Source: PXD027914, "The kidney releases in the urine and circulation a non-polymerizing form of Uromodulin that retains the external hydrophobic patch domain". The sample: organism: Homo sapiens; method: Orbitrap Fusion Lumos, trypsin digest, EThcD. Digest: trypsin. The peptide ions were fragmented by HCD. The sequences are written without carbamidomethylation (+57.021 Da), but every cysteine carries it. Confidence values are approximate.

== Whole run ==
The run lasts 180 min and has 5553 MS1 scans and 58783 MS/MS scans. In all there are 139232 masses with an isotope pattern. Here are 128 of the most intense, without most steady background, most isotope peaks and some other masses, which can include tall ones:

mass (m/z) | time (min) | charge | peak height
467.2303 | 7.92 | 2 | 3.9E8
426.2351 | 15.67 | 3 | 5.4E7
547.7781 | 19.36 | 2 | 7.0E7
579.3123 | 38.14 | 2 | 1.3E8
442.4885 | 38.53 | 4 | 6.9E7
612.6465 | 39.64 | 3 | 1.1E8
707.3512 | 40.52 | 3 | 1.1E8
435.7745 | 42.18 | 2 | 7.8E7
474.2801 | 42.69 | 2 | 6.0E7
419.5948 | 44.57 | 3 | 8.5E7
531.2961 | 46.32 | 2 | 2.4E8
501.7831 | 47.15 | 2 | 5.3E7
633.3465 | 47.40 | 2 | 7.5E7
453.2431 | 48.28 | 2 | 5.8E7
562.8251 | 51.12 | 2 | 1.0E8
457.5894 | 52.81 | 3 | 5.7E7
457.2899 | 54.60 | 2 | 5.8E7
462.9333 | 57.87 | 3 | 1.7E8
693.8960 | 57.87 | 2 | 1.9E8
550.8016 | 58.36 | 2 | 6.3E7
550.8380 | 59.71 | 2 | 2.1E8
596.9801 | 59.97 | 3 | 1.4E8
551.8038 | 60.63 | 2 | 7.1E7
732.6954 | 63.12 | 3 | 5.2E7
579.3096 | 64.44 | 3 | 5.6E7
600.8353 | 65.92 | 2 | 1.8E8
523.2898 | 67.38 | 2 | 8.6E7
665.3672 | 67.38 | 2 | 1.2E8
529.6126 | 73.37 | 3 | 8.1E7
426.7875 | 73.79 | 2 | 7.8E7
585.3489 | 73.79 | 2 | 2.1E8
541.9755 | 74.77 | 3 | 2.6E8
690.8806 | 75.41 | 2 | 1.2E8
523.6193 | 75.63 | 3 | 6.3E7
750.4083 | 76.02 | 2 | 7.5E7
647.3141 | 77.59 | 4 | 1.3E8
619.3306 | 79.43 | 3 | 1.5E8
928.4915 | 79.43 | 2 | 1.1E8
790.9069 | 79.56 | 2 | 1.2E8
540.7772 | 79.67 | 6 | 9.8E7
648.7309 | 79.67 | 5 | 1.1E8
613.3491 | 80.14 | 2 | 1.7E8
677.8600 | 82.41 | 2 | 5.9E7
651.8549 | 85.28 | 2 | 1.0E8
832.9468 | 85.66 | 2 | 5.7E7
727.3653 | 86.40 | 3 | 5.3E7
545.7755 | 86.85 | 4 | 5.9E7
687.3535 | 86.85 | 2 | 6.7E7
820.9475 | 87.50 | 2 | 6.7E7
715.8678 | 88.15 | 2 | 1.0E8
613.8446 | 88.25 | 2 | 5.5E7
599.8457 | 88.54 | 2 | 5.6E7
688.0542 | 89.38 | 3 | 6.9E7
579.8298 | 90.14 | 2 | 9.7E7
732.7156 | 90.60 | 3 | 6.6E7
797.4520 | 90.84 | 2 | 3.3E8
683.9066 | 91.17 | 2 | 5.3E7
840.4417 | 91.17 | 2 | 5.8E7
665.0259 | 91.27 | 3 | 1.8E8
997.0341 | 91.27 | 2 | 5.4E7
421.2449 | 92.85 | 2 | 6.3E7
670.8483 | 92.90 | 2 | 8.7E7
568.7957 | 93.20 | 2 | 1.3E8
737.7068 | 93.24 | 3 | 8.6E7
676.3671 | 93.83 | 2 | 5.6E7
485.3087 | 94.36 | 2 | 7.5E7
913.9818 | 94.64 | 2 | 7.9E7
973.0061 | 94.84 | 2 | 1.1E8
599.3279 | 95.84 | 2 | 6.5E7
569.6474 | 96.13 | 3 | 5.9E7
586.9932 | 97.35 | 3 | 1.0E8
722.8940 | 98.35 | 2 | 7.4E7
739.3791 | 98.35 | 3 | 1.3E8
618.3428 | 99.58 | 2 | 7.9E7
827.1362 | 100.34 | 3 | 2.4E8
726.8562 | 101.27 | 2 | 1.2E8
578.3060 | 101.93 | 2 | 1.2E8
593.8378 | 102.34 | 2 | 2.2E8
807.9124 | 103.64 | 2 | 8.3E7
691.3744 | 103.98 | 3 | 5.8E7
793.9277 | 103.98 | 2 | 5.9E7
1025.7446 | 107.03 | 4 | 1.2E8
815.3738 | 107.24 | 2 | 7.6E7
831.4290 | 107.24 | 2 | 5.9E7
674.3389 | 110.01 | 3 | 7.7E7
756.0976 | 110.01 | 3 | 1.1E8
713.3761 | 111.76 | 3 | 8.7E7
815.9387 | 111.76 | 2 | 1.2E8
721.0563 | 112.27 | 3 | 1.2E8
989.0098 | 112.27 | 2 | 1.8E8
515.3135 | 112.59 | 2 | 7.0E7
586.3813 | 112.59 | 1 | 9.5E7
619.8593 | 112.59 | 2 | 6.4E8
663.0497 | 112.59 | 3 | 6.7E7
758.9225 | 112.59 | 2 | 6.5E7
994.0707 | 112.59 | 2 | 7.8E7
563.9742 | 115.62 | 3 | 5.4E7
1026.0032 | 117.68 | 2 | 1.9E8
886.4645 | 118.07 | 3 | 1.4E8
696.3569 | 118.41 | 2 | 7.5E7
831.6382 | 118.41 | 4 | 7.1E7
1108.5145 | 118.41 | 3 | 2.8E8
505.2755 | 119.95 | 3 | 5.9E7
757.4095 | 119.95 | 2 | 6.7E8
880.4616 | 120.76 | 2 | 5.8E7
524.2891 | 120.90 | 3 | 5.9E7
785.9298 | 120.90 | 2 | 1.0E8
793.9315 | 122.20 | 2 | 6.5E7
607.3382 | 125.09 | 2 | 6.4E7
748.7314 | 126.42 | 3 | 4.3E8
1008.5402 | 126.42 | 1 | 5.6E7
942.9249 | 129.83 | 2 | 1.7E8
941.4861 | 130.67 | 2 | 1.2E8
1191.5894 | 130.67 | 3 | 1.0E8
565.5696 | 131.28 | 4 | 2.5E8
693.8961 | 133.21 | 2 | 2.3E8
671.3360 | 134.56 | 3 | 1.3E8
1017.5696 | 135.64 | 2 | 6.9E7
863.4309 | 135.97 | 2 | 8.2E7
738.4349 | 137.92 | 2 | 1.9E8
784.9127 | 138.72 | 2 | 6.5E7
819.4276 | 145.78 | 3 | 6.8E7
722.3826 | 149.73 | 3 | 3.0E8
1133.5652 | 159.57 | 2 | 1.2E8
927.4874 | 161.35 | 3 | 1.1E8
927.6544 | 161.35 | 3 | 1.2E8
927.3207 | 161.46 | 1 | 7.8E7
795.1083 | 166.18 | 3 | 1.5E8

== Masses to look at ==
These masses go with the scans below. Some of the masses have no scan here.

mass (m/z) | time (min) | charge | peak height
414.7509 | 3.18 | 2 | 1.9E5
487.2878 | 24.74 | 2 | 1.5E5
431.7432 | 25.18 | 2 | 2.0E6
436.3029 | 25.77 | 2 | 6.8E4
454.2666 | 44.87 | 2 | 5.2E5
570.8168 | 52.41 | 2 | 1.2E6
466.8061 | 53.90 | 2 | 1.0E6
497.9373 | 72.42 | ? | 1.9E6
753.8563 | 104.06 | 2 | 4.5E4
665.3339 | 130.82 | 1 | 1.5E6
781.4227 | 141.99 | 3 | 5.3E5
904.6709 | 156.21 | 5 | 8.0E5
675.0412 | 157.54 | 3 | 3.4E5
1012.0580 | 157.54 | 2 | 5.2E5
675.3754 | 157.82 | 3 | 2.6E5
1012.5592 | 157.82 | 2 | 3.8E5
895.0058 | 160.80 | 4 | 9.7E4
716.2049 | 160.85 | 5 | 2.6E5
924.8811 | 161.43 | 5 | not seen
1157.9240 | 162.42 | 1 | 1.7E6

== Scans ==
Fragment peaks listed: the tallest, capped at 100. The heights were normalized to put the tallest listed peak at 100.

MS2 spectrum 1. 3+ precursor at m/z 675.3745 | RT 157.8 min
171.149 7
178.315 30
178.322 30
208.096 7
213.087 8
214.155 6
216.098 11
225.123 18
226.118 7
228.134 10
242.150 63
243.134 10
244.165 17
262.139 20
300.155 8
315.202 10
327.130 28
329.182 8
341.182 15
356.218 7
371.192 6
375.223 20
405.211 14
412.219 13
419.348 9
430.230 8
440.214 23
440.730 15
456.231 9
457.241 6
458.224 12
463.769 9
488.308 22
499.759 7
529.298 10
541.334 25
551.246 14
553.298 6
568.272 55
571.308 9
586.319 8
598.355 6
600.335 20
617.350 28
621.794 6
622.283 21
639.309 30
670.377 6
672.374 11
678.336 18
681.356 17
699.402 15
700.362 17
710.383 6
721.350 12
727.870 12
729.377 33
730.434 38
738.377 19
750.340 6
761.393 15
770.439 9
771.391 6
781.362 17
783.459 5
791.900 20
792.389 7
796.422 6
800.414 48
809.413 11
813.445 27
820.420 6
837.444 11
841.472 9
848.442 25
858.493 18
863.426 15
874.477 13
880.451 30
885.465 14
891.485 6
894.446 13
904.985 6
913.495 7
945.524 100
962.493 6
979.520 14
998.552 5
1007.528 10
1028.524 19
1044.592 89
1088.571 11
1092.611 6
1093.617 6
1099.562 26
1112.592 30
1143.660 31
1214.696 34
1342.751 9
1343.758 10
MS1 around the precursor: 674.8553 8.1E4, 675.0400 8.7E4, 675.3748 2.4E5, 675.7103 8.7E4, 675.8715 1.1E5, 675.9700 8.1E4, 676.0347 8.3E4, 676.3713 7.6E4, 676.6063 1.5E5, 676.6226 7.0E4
Match: LQPDNLQAVVSQIELLDK with an M+1 precursor (high)
Identified fragments: 945.52 -> y8, 1044.59 -> y9, 242.15 -> b2, 568.27 -> b5, 730.43 -> y6, 1214.70 -> y11, 1143.66 -> y10, 639.31 -> int(PDNLQA), 880.45 -> b8, 327.13 -> int(PDN), 617.35 -> y5, 440.21 -> int(PDNL), 488.31 -> y4, 262.14 -> y2, 375.22 -> y3, 858.49 -> y7, 225.12 -> b2-NH3, 681.36 -> b6, 863.43 -> b8-NH3, 979.52 -> b9, 551.25 -> b5-NH3, 458.22 -> int(SQIE), 216.10 -> int(SQ), 809.41 -> b7, 228.13 -> int(NL), 243.13 -> int(IE), 1343.76 -> y12 13C, 1342.75 -> y12, 841.47 -> y7-NH3, 329.18 -> int(SQI), 213.09 -> int(PD), 356.22 -> int(IEL), 226.12 -> int(QP), 792.39 -> b7-NH3, 371.19 -> int(QIE), 891.49 -> y16²⁺, 962.49 -> b9-NH3, 214.16 -> a2

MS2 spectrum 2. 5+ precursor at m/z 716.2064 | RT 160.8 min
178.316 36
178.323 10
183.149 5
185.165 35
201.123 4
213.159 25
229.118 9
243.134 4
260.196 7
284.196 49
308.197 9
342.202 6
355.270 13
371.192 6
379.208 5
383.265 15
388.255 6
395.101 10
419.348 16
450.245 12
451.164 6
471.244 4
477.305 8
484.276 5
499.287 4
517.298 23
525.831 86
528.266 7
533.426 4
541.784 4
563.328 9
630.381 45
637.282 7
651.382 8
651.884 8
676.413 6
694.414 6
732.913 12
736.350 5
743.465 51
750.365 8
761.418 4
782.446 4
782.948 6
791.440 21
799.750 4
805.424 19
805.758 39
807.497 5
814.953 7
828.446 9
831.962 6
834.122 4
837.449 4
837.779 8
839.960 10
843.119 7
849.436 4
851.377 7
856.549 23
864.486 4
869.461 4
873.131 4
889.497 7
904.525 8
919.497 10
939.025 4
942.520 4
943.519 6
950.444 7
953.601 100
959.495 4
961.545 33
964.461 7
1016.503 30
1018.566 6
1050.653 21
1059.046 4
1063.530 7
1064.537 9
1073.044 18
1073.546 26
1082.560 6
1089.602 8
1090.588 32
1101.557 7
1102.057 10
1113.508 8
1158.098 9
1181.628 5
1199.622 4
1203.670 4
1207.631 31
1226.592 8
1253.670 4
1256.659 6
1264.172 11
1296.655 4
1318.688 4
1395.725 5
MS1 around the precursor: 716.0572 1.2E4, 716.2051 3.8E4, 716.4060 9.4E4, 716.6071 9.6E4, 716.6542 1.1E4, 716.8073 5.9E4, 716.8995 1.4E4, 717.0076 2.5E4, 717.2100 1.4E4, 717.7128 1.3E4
Match: VIAVPHDKLSQLYVDVKEYTDLPPLLLEQIK (high)
Identified fragments: 953.60 -> y8, 525.83 -> y9²⁺, 743.47 -> y6, 284.20 -> b3, 630.38 -> y5, 805.76 -> b21³⁺ 13C, 185.17 -> a2, 1090.59 -> b19-H2O²⁺, 1207.63 -> b21²⁺, 213.16 -> b2, 856.55 -> y7, 517.30 -> y4, 1050.65 -> y9, 805.42 -> b21³⁺, 383.27 -> b4, 355.27 -> a4, 732.91 -> b13²⁺, 1264.17 -> b22²⁺, 839.96 -> b15²⁺, 308.20 -> int(LPP), 229.12 -> int(DL), 651.88 -> b12²⁺ 13C, 477.31 -> y8²⁺, 651.38 -> b12²⁺, 889.50 -> b16²⁺, 260.20 -> y2, 843.12 -> b22³⁺, 371.19 -> int(LEQ), 388.26 -> y3, 782.95 -> b14²⁺ 13C, 694.41 -> int(PLLLEQ), 484.28 -> int(LLEQ), 243.13 -> int(LE), 499.29 -> y4-H2O, 782.45 -> b14²⁺, 201.12 -> int(LS)

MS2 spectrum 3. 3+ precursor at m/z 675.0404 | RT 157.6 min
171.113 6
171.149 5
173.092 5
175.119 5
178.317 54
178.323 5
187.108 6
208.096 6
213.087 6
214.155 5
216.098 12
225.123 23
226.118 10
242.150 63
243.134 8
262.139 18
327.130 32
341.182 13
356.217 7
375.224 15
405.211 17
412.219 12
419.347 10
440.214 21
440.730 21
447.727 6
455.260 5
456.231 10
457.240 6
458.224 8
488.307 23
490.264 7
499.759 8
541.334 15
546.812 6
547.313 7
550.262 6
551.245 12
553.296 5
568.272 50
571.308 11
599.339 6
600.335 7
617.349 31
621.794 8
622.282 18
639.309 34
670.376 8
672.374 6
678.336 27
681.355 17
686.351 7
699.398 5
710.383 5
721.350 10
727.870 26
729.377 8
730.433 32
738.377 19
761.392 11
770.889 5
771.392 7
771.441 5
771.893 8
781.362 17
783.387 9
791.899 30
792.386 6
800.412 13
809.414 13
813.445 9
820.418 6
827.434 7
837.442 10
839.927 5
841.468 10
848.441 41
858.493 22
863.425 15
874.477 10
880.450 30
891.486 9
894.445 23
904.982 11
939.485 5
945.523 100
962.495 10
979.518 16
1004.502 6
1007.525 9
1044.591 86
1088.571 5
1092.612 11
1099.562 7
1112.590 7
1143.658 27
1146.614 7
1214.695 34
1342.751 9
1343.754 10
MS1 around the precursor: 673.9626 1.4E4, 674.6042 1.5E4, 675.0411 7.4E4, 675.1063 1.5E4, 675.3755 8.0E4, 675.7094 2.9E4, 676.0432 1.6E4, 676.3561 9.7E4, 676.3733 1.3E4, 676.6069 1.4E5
Match: LQPDNLQAVVSQIELLDK (high)
Identified fragments: 945.52 -> y8, 1044.59 -> y9, 242.15 -> b2, 568.27 -> b5, 639.31 -> int(PDNLQA), 1214.70 -> y11, 730.43 -> y6, 327.13 -> int(PDN), 617.35 -> y5, 880.45 -> b8, 1143.66 -> y10, 225.12 -> b2-NH3, 488.31 -> y4, 858.49 -> y7, 440.21 -> int(PDNL), 262.14 -> y2, 681.36 -> b6, 979.52 -> b9, 375.22 -> y3, 863.43 -> b8-NH3, 809.41 -> b7, 216.10 -> int(SQ), 551.25 -> b5-NH3, 962.50 -> b9-NH3, 841.47 -> y7-NH3, 1343.75 -> y12 13C, 226.12 -> int(QP), 1342.75 -> y12, 891.49 -> y16²⁺, 243.13 -> int(IE), 458.22 -> int(SQIE), 356.22 -> int(IEL), 171.11 -> int(AV), 792.39 -> b7-NH3, 213.09 -> int(PD), 599.34 -> y5-H2O, 550.26 -> b5-H2O, 187.11 -> int(VS), 214.16 -> a2

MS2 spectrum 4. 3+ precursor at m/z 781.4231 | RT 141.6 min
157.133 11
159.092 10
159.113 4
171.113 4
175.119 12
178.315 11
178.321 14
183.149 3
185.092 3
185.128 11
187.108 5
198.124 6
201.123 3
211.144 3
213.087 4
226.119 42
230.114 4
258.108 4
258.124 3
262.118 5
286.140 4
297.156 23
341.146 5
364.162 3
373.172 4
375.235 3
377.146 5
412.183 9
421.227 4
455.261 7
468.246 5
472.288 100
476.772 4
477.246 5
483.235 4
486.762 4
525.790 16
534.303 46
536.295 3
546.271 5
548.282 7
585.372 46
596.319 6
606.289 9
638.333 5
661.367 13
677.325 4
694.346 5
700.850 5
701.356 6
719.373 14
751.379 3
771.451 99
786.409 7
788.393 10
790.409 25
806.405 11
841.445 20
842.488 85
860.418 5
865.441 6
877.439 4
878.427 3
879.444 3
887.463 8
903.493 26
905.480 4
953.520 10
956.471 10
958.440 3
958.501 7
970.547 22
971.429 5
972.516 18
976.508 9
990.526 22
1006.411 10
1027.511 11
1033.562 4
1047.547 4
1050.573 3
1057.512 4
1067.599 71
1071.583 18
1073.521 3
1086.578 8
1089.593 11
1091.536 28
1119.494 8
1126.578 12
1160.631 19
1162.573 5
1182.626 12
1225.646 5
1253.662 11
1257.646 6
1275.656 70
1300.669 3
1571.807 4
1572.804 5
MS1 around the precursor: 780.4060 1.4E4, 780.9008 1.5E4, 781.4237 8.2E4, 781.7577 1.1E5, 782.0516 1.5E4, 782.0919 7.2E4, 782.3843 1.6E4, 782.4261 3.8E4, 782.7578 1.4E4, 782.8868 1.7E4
Match: IAPEHLELSVADPQAWLPSIR (high)
Identified fragments: 472.29 -> y4, 771.45 -> y6, 842.49 -> y7, 1067.60 -> y9, 1275.66 -> b12, 585.37 -> y5, 534.30 -> y9²⁺, 226.12 -> int(PQ), 903.49 -> b8, 790.41 -> b7, 297.16 -> int(PQA), 970.55 -> y8, 990.53 -> b9, 841.45 -> y15²⁺, 1160.63 -> b11, 972.52 -> b9-H2O, 1071.58 -> b10-H2O, 525.79 -> y9-NH3²⁺, 719.37 -> int(PEHLEL), 661.37 -> b6, 1182.63 -> y10, 175.12 -> y1, 1253.66 -> y11, 185.13 -> b2, 157.13 -> a2, 1089.59 -> b10, 159.09 -> Imm-W, 953.52 -> y8-NH3, 606.29 -> int(PEHLE), 412.18 -> int(ADPQ), 455.26 -> y4-NH3, 786.41 -> b15²⁺, 548.28 -> b5, 1257.65 -> b12-H2O, 198.12 -> int(PQ-CO), 596.32 -> int(PQAWL), 187.11 -> int(SV), 341.15 -> int(DPQ), 477.25 -> int(PEHL), 1572.80 -> b15 13C, 638.33 -> b12²⁺, 483.24 -> int(PQAW), 486.76 -> b9-H2O²⁺, 1571.81 -> b15, 159.11 -> int(SV-CO), 171.11 -> int(VA), 373.17 -> int(SVAD), 476.77 -> y8-H2O²⁺, 286.14 -> int(VAD), 213.09 -> int(DP), 211.14 -> int(LP), 364.16 -> int(PEH), 201.12 -> int(LS), 183.15 -> int(LP-CO), 258.12 -> int(AW), 536.30 -> b10-H2O²⁺, 375.24 -> y3, 185.09 -> int(PS), 1050.57 -> y9-NH3, 879.44 -> b16²⁺

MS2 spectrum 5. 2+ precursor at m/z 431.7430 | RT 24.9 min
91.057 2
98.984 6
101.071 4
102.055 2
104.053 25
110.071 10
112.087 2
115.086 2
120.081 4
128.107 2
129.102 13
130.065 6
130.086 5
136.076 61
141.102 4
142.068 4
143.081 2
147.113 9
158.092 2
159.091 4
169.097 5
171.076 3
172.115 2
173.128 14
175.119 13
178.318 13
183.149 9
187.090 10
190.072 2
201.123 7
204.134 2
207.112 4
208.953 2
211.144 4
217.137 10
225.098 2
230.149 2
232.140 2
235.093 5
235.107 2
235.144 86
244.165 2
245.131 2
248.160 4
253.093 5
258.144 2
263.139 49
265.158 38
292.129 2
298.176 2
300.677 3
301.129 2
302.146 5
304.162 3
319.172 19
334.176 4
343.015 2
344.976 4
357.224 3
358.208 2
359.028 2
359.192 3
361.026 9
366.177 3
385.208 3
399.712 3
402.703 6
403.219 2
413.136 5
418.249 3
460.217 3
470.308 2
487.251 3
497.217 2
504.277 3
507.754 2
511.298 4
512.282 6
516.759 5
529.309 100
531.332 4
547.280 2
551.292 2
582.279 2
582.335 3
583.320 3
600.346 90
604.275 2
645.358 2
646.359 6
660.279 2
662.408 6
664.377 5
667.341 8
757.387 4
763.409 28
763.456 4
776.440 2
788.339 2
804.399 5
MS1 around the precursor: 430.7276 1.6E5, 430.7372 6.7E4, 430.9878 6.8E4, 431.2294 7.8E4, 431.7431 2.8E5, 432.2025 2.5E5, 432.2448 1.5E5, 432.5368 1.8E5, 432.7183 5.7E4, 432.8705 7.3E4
Match: VYAPISGR (medium); alternatively VYAPLSGR (very low)
I/L variants: identical fragment masses.
Identified fragments (best match): 529.31 -> y5, 600.35 -> y6, 235.14 -> a2, 136.08 -> Imm-Y, 263.14 -> b2, 265.16 -> y5²⁺, 763.41 -> y7, 319.17 -> y3, 173.13 -> int(IS-CO), 175.12 -> y1, 183.15 -> int(PI-CO), 201.12 -> int(IS), 512.28 -> y5-NH3, 302.15 -> y3-NH3, 169.10 -> int(AP), 211.14 -> int(PI), 334.18 -> b3, 141.10 -> int(AP-CO), 511.30 -> y5-H2O, 207.11 -> int(YA-CO), 582.34 -> y6-H2O, 583.32 -> y6-NH3, 300.68 -> y6²⁺, 258.14 -> int(ISG), 245.13 -> b2-H2O, 158.09 -> y1-NH3, 112.09 -> Imm-R-NH3, 232.14 -> y2, 235.11 -> int(YA), 298.18 -> int(PIS)

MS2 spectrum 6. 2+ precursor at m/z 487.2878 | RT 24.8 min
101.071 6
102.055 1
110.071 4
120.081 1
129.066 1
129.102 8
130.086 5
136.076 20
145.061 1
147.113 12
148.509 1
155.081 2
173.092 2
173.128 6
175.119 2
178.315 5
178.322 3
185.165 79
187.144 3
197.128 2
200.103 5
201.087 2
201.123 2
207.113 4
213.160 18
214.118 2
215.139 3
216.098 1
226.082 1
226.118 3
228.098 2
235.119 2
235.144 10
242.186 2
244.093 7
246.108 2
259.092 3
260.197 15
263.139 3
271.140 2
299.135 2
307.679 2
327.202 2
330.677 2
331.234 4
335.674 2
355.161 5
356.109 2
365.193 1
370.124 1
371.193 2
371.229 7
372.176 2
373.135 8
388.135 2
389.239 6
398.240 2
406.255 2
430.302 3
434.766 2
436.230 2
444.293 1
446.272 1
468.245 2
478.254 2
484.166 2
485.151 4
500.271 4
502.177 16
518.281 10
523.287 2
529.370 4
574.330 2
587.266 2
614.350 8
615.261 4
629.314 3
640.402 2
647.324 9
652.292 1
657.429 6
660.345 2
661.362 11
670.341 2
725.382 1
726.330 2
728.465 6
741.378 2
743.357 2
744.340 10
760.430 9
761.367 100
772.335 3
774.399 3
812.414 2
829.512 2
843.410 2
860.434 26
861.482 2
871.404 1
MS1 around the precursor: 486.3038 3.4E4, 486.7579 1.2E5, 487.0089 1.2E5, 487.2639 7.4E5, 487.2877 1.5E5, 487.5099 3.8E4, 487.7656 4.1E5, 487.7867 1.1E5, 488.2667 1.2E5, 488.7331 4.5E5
Match: SGTAQVVAIK (fairly high)
Identified fragments: 260.20 -> y2, 147.11 -> y1, 129.10 -> y1-H2O, 101.07 -> Imm-Q, 728.47 -> y7, 657.43 -> y6, 130.09 -> y1-NH3, 529.37 -> y5, 331.23 -> y3, 430.30 -> y4, 434.77 -> y9-H2O²⁺, 406.26 -> y8-H2O²⁺, 246.11 -> b3, 228.10 -> b3-H2O, 640.40 -> y6-NH3, 299.14 -> b4-H2O, 829.51 -> y8, 242.19 -> y2-H2O, 145.06 -> b2
Likely interfering peptide: LVNEEELK, charge 2, m/z 487.26; its peaks: 213.16 -> b2, 327.20 -> b3, 389.24 -> y3, 518.28 -> y4, 647.32 -> y5, 761.37 -> y6, 860.43 -> y7

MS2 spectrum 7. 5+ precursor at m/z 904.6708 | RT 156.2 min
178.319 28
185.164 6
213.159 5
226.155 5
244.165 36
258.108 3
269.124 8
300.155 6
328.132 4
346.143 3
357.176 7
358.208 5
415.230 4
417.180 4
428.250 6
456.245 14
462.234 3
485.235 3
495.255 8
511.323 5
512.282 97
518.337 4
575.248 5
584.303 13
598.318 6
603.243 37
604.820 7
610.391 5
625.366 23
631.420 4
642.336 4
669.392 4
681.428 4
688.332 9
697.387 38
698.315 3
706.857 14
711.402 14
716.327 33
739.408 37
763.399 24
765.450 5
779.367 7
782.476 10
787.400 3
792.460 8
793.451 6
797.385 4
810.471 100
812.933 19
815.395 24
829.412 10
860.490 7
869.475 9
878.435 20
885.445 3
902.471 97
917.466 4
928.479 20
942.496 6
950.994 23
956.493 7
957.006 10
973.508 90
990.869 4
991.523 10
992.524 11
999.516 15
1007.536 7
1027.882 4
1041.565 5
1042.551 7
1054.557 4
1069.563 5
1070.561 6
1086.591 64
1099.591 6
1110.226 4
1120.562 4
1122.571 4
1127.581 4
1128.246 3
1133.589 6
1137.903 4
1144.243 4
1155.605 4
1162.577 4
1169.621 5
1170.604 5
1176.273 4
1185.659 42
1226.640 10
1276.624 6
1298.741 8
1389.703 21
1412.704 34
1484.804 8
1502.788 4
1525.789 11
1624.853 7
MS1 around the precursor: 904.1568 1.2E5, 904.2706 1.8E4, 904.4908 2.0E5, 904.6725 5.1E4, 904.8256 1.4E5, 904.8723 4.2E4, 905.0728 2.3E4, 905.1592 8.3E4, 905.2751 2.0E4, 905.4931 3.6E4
Match: no peptide assigned
Some peaks fit a peptide that may have been co-isolated: VAEGVQLLPM(+15.99)TAGEIVLAYNLPGNPK, charge 3, m/z 904.16; its peaks: 244.17 -> y2, 300.16 -> b3, 357.18 -> b4, 358.21 -> y3, 415.23 -> y4, 456.25 -> b5, 512.28 -> y5, 584.30 -> b6, 625.37 -> y6, 697.39 -> b7, 739.41 -> y7, 810.47 -> b8, 902.47 -> y8, 973.51 -> y9, 1054.56 -> b10, 1086.59 -> y10, 1155.61 -> b11, 1185.66 -> y11, 1226.64 -> b12, 1298.74 -> y12, 1412.70 -> b14, 1484.80 -> y14, 1525.79 -> b15, 1624.85 -> b16

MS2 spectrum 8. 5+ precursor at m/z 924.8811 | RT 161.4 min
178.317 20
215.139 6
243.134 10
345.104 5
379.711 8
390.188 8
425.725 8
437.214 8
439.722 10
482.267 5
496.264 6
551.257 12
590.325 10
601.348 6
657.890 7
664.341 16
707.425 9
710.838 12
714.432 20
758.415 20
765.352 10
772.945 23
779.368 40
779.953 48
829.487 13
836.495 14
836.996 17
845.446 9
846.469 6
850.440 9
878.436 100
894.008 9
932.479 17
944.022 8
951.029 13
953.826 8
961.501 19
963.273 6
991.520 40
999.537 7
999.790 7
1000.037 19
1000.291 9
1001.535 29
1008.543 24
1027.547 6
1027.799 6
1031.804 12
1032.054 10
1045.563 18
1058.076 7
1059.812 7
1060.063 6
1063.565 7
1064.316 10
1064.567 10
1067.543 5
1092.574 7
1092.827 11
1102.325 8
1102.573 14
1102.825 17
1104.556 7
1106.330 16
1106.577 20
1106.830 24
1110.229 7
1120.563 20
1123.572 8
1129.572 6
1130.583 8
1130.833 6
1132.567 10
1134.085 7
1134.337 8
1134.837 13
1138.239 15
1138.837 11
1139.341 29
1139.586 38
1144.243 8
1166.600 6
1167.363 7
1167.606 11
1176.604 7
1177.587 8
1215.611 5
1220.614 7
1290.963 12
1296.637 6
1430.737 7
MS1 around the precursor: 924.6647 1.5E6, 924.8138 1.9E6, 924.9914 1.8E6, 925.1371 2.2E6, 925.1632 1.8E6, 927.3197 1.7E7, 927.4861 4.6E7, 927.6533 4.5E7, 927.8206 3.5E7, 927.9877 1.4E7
Match: none found

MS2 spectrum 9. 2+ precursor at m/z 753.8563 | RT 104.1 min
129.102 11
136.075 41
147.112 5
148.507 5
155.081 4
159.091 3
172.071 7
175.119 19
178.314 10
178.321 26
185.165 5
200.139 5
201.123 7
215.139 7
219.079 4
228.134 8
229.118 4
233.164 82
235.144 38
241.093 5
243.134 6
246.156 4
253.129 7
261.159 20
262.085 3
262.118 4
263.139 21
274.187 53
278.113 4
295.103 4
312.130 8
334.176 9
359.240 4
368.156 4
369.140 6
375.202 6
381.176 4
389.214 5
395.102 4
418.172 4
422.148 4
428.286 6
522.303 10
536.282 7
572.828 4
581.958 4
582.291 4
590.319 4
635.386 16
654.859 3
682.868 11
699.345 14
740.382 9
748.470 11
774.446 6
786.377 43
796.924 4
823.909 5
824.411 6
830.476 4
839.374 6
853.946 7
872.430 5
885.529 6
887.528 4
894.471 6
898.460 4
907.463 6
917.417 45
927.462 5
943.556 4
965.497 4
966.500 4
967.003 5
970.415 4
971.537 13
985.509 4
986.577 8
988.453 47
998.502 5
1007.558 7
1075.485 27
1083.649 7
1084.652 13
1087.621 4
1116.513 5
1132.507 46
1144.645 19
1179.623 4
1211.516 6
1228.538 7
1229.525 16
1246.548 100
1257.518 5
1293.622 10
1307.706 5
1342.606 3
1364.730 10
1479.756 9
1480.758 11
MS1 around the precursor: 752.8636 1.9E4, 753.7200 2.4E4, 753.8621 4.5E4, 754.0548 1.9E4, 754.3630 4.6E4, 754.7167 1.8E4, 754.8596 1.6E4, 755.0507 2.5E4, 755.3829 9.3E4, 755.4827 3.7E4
Match: FINGSAMSYFDVR (high)
Identified fragments: 1246.55 -> y11, 233.16 -> a2, 274.19 -> y2, 988.45 -> y8, 1132.51 -> y10, 917.42 -> y7, 786.38 -> y6, 136.08 -> Imm-Y, 1075.49 -> y9, 261.16 -> b2, 175.12 -> y1, 1229.53 -> y11-NH3, 699.35 -> y5, 228.13 -> int(IN), 1228.54 -> y11-H2O, 172.07 -> int(NG), 536.28 -> y4, 375.20 -> b3, 389.21 -> y3, 200.14 -> int(IN-CO), 219.08 -> int(MS), 1342.61 -> y12-NH3

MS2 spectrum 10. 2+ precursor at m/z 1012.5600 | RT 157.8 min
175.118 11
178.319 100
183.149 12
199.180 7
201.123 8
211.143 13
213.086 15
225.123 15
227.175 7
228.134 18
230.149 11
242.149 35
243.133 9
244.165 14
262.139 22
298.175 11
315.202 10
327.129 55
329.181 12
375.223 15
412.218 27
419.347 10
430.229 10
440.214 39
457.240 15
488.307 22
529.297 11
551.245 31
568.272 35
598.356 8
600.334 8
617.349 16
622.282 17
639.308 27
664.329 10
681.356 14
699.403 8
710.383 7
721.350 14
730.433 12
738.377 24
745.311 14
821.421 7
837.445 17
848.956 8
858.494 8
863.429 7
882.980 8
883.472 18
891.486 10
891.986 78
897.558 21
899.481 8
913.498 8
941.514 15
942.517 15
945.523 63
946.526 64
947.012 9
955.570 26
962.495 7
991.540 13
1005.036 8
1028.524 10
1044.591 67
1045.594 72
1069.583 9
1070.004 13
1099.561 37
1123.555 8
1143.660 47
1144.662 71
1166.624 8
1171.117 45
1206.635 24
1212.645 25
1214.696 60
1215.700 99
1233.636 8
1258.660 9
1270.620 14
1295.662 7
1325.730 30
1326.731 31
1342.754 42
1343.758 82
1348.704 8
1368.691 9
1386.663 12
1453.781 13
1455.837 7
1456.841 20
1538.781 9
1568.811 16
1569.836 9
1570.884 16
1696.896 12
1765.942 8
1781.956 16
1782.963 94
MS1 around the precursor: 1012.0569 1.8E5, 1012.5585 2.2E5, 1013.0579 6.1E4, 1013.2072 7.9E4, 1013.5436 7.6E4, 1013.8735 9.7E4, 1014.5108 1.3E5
Match: LQPDNLQAVVSQIELLDK with an M+1 precursor (high)
Identified fragments: 1215.70 -> y11 13C, 1782.96 -> y16 13C, 1343.76 -> y12 13C, 891.99 -> y16²⁺ 13C, 1045.59 -> y9 13C, 1144.66 -> y10 13C, 1044.59 -> y9, 946.53 -> y8 13C, 945.52 -> y8, 1214.70 -> y11, 327.13 -> int(PDN), 1143.66 -> y10, 1342.75 -> y12, 440.21 -> int(PDNL), 242.15 -> b2, 568.27 -> b5, 1326.73 -> y12-NH3 13C, 551.25 -> b5-NH3, 1325.73 -> y12-NH3, 639.31 -> int(PDNLQA), 262.14 -> y2, 488.31 -> y4, 1456.84 -> y13 13C, 1781.96 -> y16, 617.35 -> y5, 375.22 -> y3, 225.12 -> b2-NH3, 681.36 -> b6, 730.43 -> y6, 329.18 -> int(SQI), 891.49 -> y16²⁺, 664.33 -> b6-NH3, 858.49 -> y7, 962.50 -> b9-NH3, 1455.84 -> y13, 863.43 -> b8-NH3

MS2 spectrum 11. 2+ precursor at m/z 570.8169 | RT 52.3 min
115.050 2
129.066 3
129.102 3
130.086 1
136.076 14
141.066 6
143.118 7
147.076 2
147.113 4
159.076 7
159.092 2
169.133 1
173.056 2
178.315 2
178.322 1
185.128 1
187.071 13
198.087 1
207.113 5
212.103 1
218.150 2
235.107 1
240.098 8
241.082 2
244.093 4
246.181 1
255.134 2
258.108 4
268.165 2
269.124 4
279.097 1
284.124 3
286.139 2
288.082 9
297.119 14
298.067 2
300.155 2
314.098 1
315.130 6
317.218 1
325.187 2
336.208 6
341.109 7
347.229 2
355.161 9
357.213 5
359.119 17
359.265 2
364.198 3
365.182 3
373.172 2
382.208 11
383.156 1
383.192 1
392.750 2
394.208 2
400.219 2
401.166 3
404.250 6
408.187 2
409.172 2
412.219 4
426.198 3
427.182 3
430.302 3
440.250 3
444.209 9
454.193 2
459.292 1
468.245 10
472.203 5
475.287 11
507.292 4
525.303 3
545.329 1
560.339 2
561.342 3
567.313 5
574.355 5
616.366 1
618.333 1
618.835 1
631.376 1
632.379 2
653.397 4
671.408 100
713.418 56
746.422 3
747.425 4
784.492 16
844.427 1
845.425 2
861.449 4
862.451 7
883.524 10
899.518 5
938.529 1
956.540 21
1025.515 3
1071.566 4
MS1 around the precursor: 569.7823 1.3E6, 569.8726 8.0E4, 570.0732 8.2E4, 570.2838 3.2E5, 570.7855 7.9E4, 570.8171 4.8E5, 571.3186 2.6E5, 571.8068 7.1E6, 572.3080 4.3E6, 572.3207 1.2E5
Match: EQGIPADAIVK (high)
Identified fragments: 713.42 -> y7, 297.12 -> b3-H2O, 883.52 -> y9, 468.25 -> int(PADAI), 355.16 -> int(PADA), 240.10 -> b2-H2O, 315.13 -> b3, 357.21 -> y7²⁺, 567.31 -> int(PADAIV), 258.11 -> b2, 147.11 -> y1, 284.12 -> int(PAD), 430.30 -> y4, 129.10 -> y1-H2O, 300.16 -> int(DAI), 241.08 -> b2-NH3, 268.17 -> int(GIP), 359.27 -> y3, 246.18 -> y2, 616.37 -> y6, 130.09 -> y1-NH3, 545.33 -> y5

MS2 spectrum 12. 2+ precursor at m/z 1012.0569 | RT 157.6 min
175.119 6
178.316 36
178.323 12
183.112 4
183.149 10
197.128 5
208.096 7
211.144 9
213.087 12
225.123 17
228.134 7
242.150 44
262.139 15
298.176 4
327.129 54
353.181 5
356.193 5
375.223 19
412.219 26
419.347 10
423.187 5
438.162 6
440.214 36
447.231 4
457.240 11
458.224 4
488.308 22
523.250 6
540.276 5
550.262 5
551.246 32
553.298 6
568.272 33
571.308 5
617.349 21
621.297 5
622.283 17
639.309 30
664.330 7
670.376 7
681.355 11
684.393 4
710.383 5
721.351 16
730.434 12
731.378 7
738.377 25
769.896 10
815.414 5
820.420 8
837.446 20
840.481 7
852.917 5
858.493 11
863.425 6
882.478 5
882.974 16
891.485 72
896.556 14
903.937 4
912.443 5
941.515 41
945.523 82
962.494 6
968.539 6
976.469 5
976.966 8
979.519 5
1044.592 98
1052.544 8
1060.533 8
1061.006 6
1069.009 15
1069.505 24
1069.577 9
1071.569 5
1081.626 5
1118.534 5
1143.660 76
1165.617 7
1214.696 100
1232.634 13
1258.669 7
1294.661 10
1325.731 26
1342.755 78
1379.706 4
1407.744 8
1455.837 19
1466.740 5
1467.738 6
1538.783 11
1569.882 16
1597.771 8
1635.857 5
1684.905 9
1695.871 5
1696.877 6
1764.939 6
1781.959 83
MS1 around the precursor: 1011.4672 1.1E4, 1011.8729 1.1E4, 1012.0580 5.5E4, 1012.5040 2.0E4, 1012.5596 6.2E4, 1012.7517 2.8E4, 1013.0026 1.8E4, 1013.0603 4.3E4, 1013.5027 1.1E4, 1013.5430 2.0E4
The same neutral mass as scan 3, in a different charge state and at about the same time. Shared peaks include scan 3's y6, y7, y8, y9, y10, y11, y12 and y16²⁺.
Match: LQPDNLQAVVSQIELLDK (high)
Identified fragments: 1214.70 -> y11, 1044.59 -> y9, 1781.96 -> y16, 945.52 -> y8, 1342.76 -> y12, 1143.66 -> y10, 891.49 -> y16²⁺, 327.13 -> int(PDN), 242.15 -> b2, 440.21 -> int(PDNL), 568.27 -> b5, 551.25 -> b5-NH3, 639.31 -> int(PDNLQA), 1325.73 -> y12-NH3, 488.31 -> y4, 617.35 -> y5, 375.22 -> y3, 1455.84 -> y13, 225.12 -> b2-NH3, 1569.88 -> y14, 882.97 -> y16-NH3²⁺, 262.14 -> y2, 730.43 -> y6, 213.09 -> int(PD), 681.36 -> b6, 858.49 -> y7, 1684.91 -> y15, 228.13 -> int(NL), 664.33 -> b6-NH3, 840.48 -> y7-H2O, 1165.62 -> b11, 863.43 -> b8-NH3, 1764.94 -> y16-NH3, 962.49 -> b9-NH3, 540.28 -> a5, 882.48 -> y16-H2O²⁺, 356.19 -> int(NLQ), 979.52 -> b9, 550.26 -> b5-H2O, 458.22 -> int(SQIE)

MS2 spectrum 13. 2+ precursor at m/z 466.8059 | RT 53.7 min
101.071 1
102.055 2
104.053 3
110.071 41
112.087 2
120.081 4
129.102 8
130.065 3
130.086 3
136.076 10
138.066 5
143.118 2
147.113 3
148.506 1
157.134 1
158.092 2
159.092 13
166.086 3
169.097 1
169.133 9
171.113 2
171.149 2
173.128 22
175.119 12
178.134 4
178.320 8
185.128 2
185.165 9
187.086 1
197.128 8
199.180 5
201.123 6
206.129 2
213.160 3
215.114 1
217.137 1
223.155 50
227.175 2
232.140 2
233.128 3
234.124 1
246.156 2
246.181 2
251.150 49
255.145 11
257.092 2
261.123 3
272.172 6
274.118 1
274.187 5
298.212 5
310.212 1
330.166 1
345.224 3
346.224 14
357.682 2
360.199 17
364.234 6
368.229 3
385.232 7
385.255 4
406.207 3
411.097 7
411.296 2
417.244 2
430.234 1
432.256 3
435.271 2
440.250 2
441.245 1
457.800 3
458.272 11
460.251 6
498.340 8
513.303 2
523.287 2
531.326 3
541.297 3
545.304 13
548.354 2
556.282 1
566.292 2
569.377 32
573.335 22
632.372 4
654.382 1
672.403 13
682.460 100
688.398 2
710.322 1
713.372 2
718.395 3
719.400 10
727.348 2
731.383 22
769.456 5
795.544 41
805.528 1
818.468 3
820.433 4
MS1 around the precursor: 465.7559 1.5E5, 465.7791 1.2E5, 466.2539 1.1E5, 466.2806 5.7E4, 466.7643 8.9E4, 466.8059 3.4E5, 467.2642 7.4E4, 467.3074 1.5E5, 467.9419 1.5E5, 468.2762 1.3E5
Match: HLIAILPR (high)
Identified fragments: 682.46 -> y6, 223.16 -> a2, 251.15 -> b2, 795.54 -> y7, 110.07 -> Imm-H, 569.38 -> y5, 346.22 -> b3-H2O, 175.12 -> y1, 255.15 -> y2-NH3, 498.34 -> y4, 272.17 -> y2, 364.23 -> b3, 199.18 -> int(LI-CO), 298.21 -> int(LIA), 385.26 -> y3, 368.23 -> y3-NH3, 457.80 -> precursor-H2O²⁺, 435.27 -> b4, 548.35 -> b5, 411.30 -> int(LIAI), 158.09 -> y1-NH3, 185.13 -> int(IA), 227.18 -> int(LI), 112.09 -> Imm-R-NH3, 157.13 -> int(IA-CO)
Likely interfering peptide: YPVIGEVR, charge 2, m/z 466.76; its peaks: 261.12 -> b2, 274.19 -> y2, 460.25 -> y4, 573.34 -> y5, 672.40 -> y6, 769.46 -> y7

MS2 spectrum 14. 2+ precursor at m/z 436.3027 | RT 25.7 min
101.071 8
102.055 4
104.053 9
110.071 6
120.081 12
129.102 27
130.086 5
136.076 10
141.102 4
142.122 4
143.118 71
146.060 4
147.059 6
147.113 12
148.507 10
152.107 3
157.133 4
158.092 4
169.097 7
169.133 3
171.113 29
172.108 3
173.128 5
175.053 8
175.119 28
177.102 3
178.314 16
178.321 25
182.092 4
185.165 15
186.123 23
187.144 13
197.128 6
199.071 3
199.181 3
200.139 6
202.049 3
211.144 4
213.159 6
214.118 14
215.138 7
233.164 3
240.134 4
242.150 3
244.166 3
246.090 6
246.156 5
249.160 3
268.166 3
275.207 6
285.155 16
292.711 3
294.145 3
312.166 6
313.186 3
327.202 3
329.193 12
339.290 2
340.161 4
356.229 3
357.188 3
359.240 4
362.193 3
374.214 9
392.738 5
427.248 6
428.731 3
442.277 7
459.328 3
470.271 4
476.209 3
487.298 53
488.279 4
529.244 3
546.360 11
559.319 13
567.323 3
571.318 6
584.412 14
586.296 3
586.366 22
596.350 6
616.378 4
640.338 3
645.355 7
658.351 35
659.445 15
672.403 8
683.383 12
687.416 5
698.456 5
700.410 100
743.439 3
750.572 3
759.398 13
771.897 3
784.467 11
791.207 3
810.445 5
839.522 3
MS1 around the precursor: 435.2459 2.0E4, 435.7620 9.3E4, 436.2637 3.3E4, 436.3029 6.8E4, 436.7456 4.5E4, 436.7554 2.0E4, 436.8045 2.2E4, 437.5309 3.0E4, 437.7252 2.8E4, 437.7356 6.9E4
Match: LVISIAKK (medium)
Identified fragments: 129.10 -> y1-H2O, 185.17 -> a2, 659.45 -> y6, 147.11 -> y1, 546.36 -> y5, 213.16 -> b2, 275.21 -> y2, 130.09 -> y1-NH3, 459.33 -> y4

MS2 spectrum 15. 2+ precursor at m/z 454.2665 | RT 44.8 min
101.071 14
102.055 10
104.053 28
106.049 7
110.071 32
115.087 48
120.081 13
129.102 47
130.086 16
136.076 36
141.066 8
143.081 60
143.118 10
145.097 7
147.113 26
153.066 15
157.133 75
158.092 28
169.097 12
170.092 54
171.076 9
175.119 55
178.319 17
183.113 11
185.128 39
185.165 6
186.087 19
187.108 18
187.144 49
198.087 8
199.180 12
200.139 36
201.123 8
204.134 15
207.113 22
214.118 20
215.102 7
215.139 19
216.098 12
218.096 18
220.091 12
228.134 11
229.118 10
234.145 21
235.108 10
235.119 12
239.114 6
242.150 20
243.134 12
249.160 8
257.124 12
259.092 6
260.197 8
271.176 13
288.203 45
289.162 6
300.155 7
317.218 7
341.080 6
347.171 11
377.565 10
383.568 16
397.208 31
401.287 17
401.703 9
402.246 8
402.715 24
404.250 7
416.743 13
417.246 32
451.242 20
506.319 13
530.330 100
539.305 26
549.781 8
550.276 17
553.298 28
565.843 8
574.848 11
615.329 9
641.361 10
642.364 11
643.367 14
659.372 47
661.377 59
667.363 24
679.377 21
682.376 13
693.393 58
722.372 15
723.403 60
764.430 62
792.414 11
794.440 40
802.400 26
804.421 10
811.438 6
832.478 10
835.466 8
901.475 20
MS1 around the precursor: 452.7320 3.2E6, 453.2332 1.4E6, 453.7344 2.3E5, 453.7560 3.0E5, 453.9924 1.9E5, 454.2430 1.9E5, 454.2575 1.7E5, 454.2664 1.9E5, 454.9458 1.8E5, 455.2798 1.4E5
Match: LAGLGVYSK (high)
Identified fragments: 157.13 -> a2, 723.40 -> y7, 129.10 -> y1-H2O, 794.44 -> y8, 185.13 -> b2, 136.08 -> Imm-Y, 397.21 -> y3, 553.30 -> y5, 147.11 -> y1, 234.15 -> y2, 242.15 -> b3, 130.09 -> y1-NH3

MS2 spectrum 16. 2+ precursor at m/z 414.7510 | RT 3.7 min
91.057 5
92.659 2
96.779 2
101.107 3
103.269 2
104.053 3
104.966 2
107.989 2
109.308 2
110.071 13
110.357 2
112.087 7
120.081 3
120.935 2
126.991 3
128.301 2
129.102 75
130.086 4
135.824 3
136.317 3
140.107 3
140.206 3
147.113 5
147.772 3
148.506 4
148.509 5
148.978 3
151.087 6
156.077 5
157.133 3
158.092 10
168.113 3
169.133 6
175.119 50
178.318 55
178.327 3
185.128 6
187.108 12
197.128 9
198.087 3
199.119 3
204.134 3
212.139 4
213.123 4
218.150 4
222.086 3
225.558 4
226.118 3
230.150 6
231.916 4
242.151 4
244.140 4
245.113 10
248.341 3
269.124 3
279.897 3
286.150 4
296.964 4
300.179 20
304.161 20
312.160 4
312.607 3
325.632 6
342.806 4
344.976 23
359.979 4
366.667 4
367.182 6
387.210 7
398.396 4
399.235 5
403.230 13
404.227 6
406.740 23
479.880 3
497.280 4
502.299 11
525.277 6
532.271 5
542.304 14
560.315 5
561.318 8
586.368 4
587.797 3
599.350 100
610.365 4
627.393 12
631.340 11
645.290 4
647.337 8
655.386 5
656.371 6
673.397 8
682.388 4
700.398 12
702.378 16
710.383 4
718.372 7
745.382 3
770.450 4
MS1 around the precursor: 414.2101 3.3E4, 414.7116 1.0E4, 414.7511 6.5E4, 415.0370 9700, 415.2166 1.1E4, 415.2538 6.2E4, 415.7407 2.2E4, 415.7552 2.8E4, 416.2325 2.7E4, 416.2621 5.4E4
Match: KTPVVER (high)
Identified fragments: 599.35 -> y5, 175.12 -> y1, 304.16 -> y2, 300.18 -> y5²⁺, 403.23 -> y3, 700.40 -> y6, 502.30 -> y4, 158.09 -> y1-NH3, 112.09 -> Imm-R-NH3, 230.15 -> b2, 286.15 -> y2-H2O, 212.14 -> b2-H2O, 682.39 -> y6-H2O, 213.12 -> b2-NH3, 101.11 -> a1

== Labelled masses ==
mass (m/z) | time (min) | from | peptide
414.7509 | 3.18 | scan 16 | KTPVVER
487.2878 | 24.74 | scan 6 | SGTAQVVAIK
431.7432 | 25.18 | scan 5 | VYAPISGR (I or L uncertain)
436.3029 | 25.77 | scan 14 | LVISIAKK (uncertain)
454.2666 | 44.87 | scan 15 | LAGLGVYSK
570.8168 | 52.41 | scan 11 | EQGIPADAIVK
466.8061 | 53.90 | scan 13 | HLIAILPR
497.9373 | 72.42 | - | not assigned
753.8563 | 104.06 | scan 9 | FINGSAMSYFDVR
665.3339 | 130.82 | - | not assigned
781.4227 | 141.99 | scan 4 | IAPEHLELSVADPQAWLPSIR
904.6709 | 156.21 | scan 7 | not assigned
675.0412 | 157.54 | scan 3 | LQPDNLQAVVSQIELLDK
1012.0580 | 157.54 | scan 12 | LQPDNLQAVVSQIELLDK
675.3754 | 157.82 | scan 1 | LQPDNLQAVVSQIELLDK with an M+1 precursor
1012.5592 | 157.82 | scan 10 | LQPDNLQAVVSQIELLDK with an M+1 precursor
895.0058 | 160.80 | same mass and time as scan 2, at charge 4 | VIAVPHDKLSQLYVDVKEYTDLPPLLLEQIK
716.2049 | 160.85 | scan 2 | VIAVPHDKLSQLYVDVKEYTDLPPLLLEQIK
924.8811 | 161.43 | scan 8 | not assigned
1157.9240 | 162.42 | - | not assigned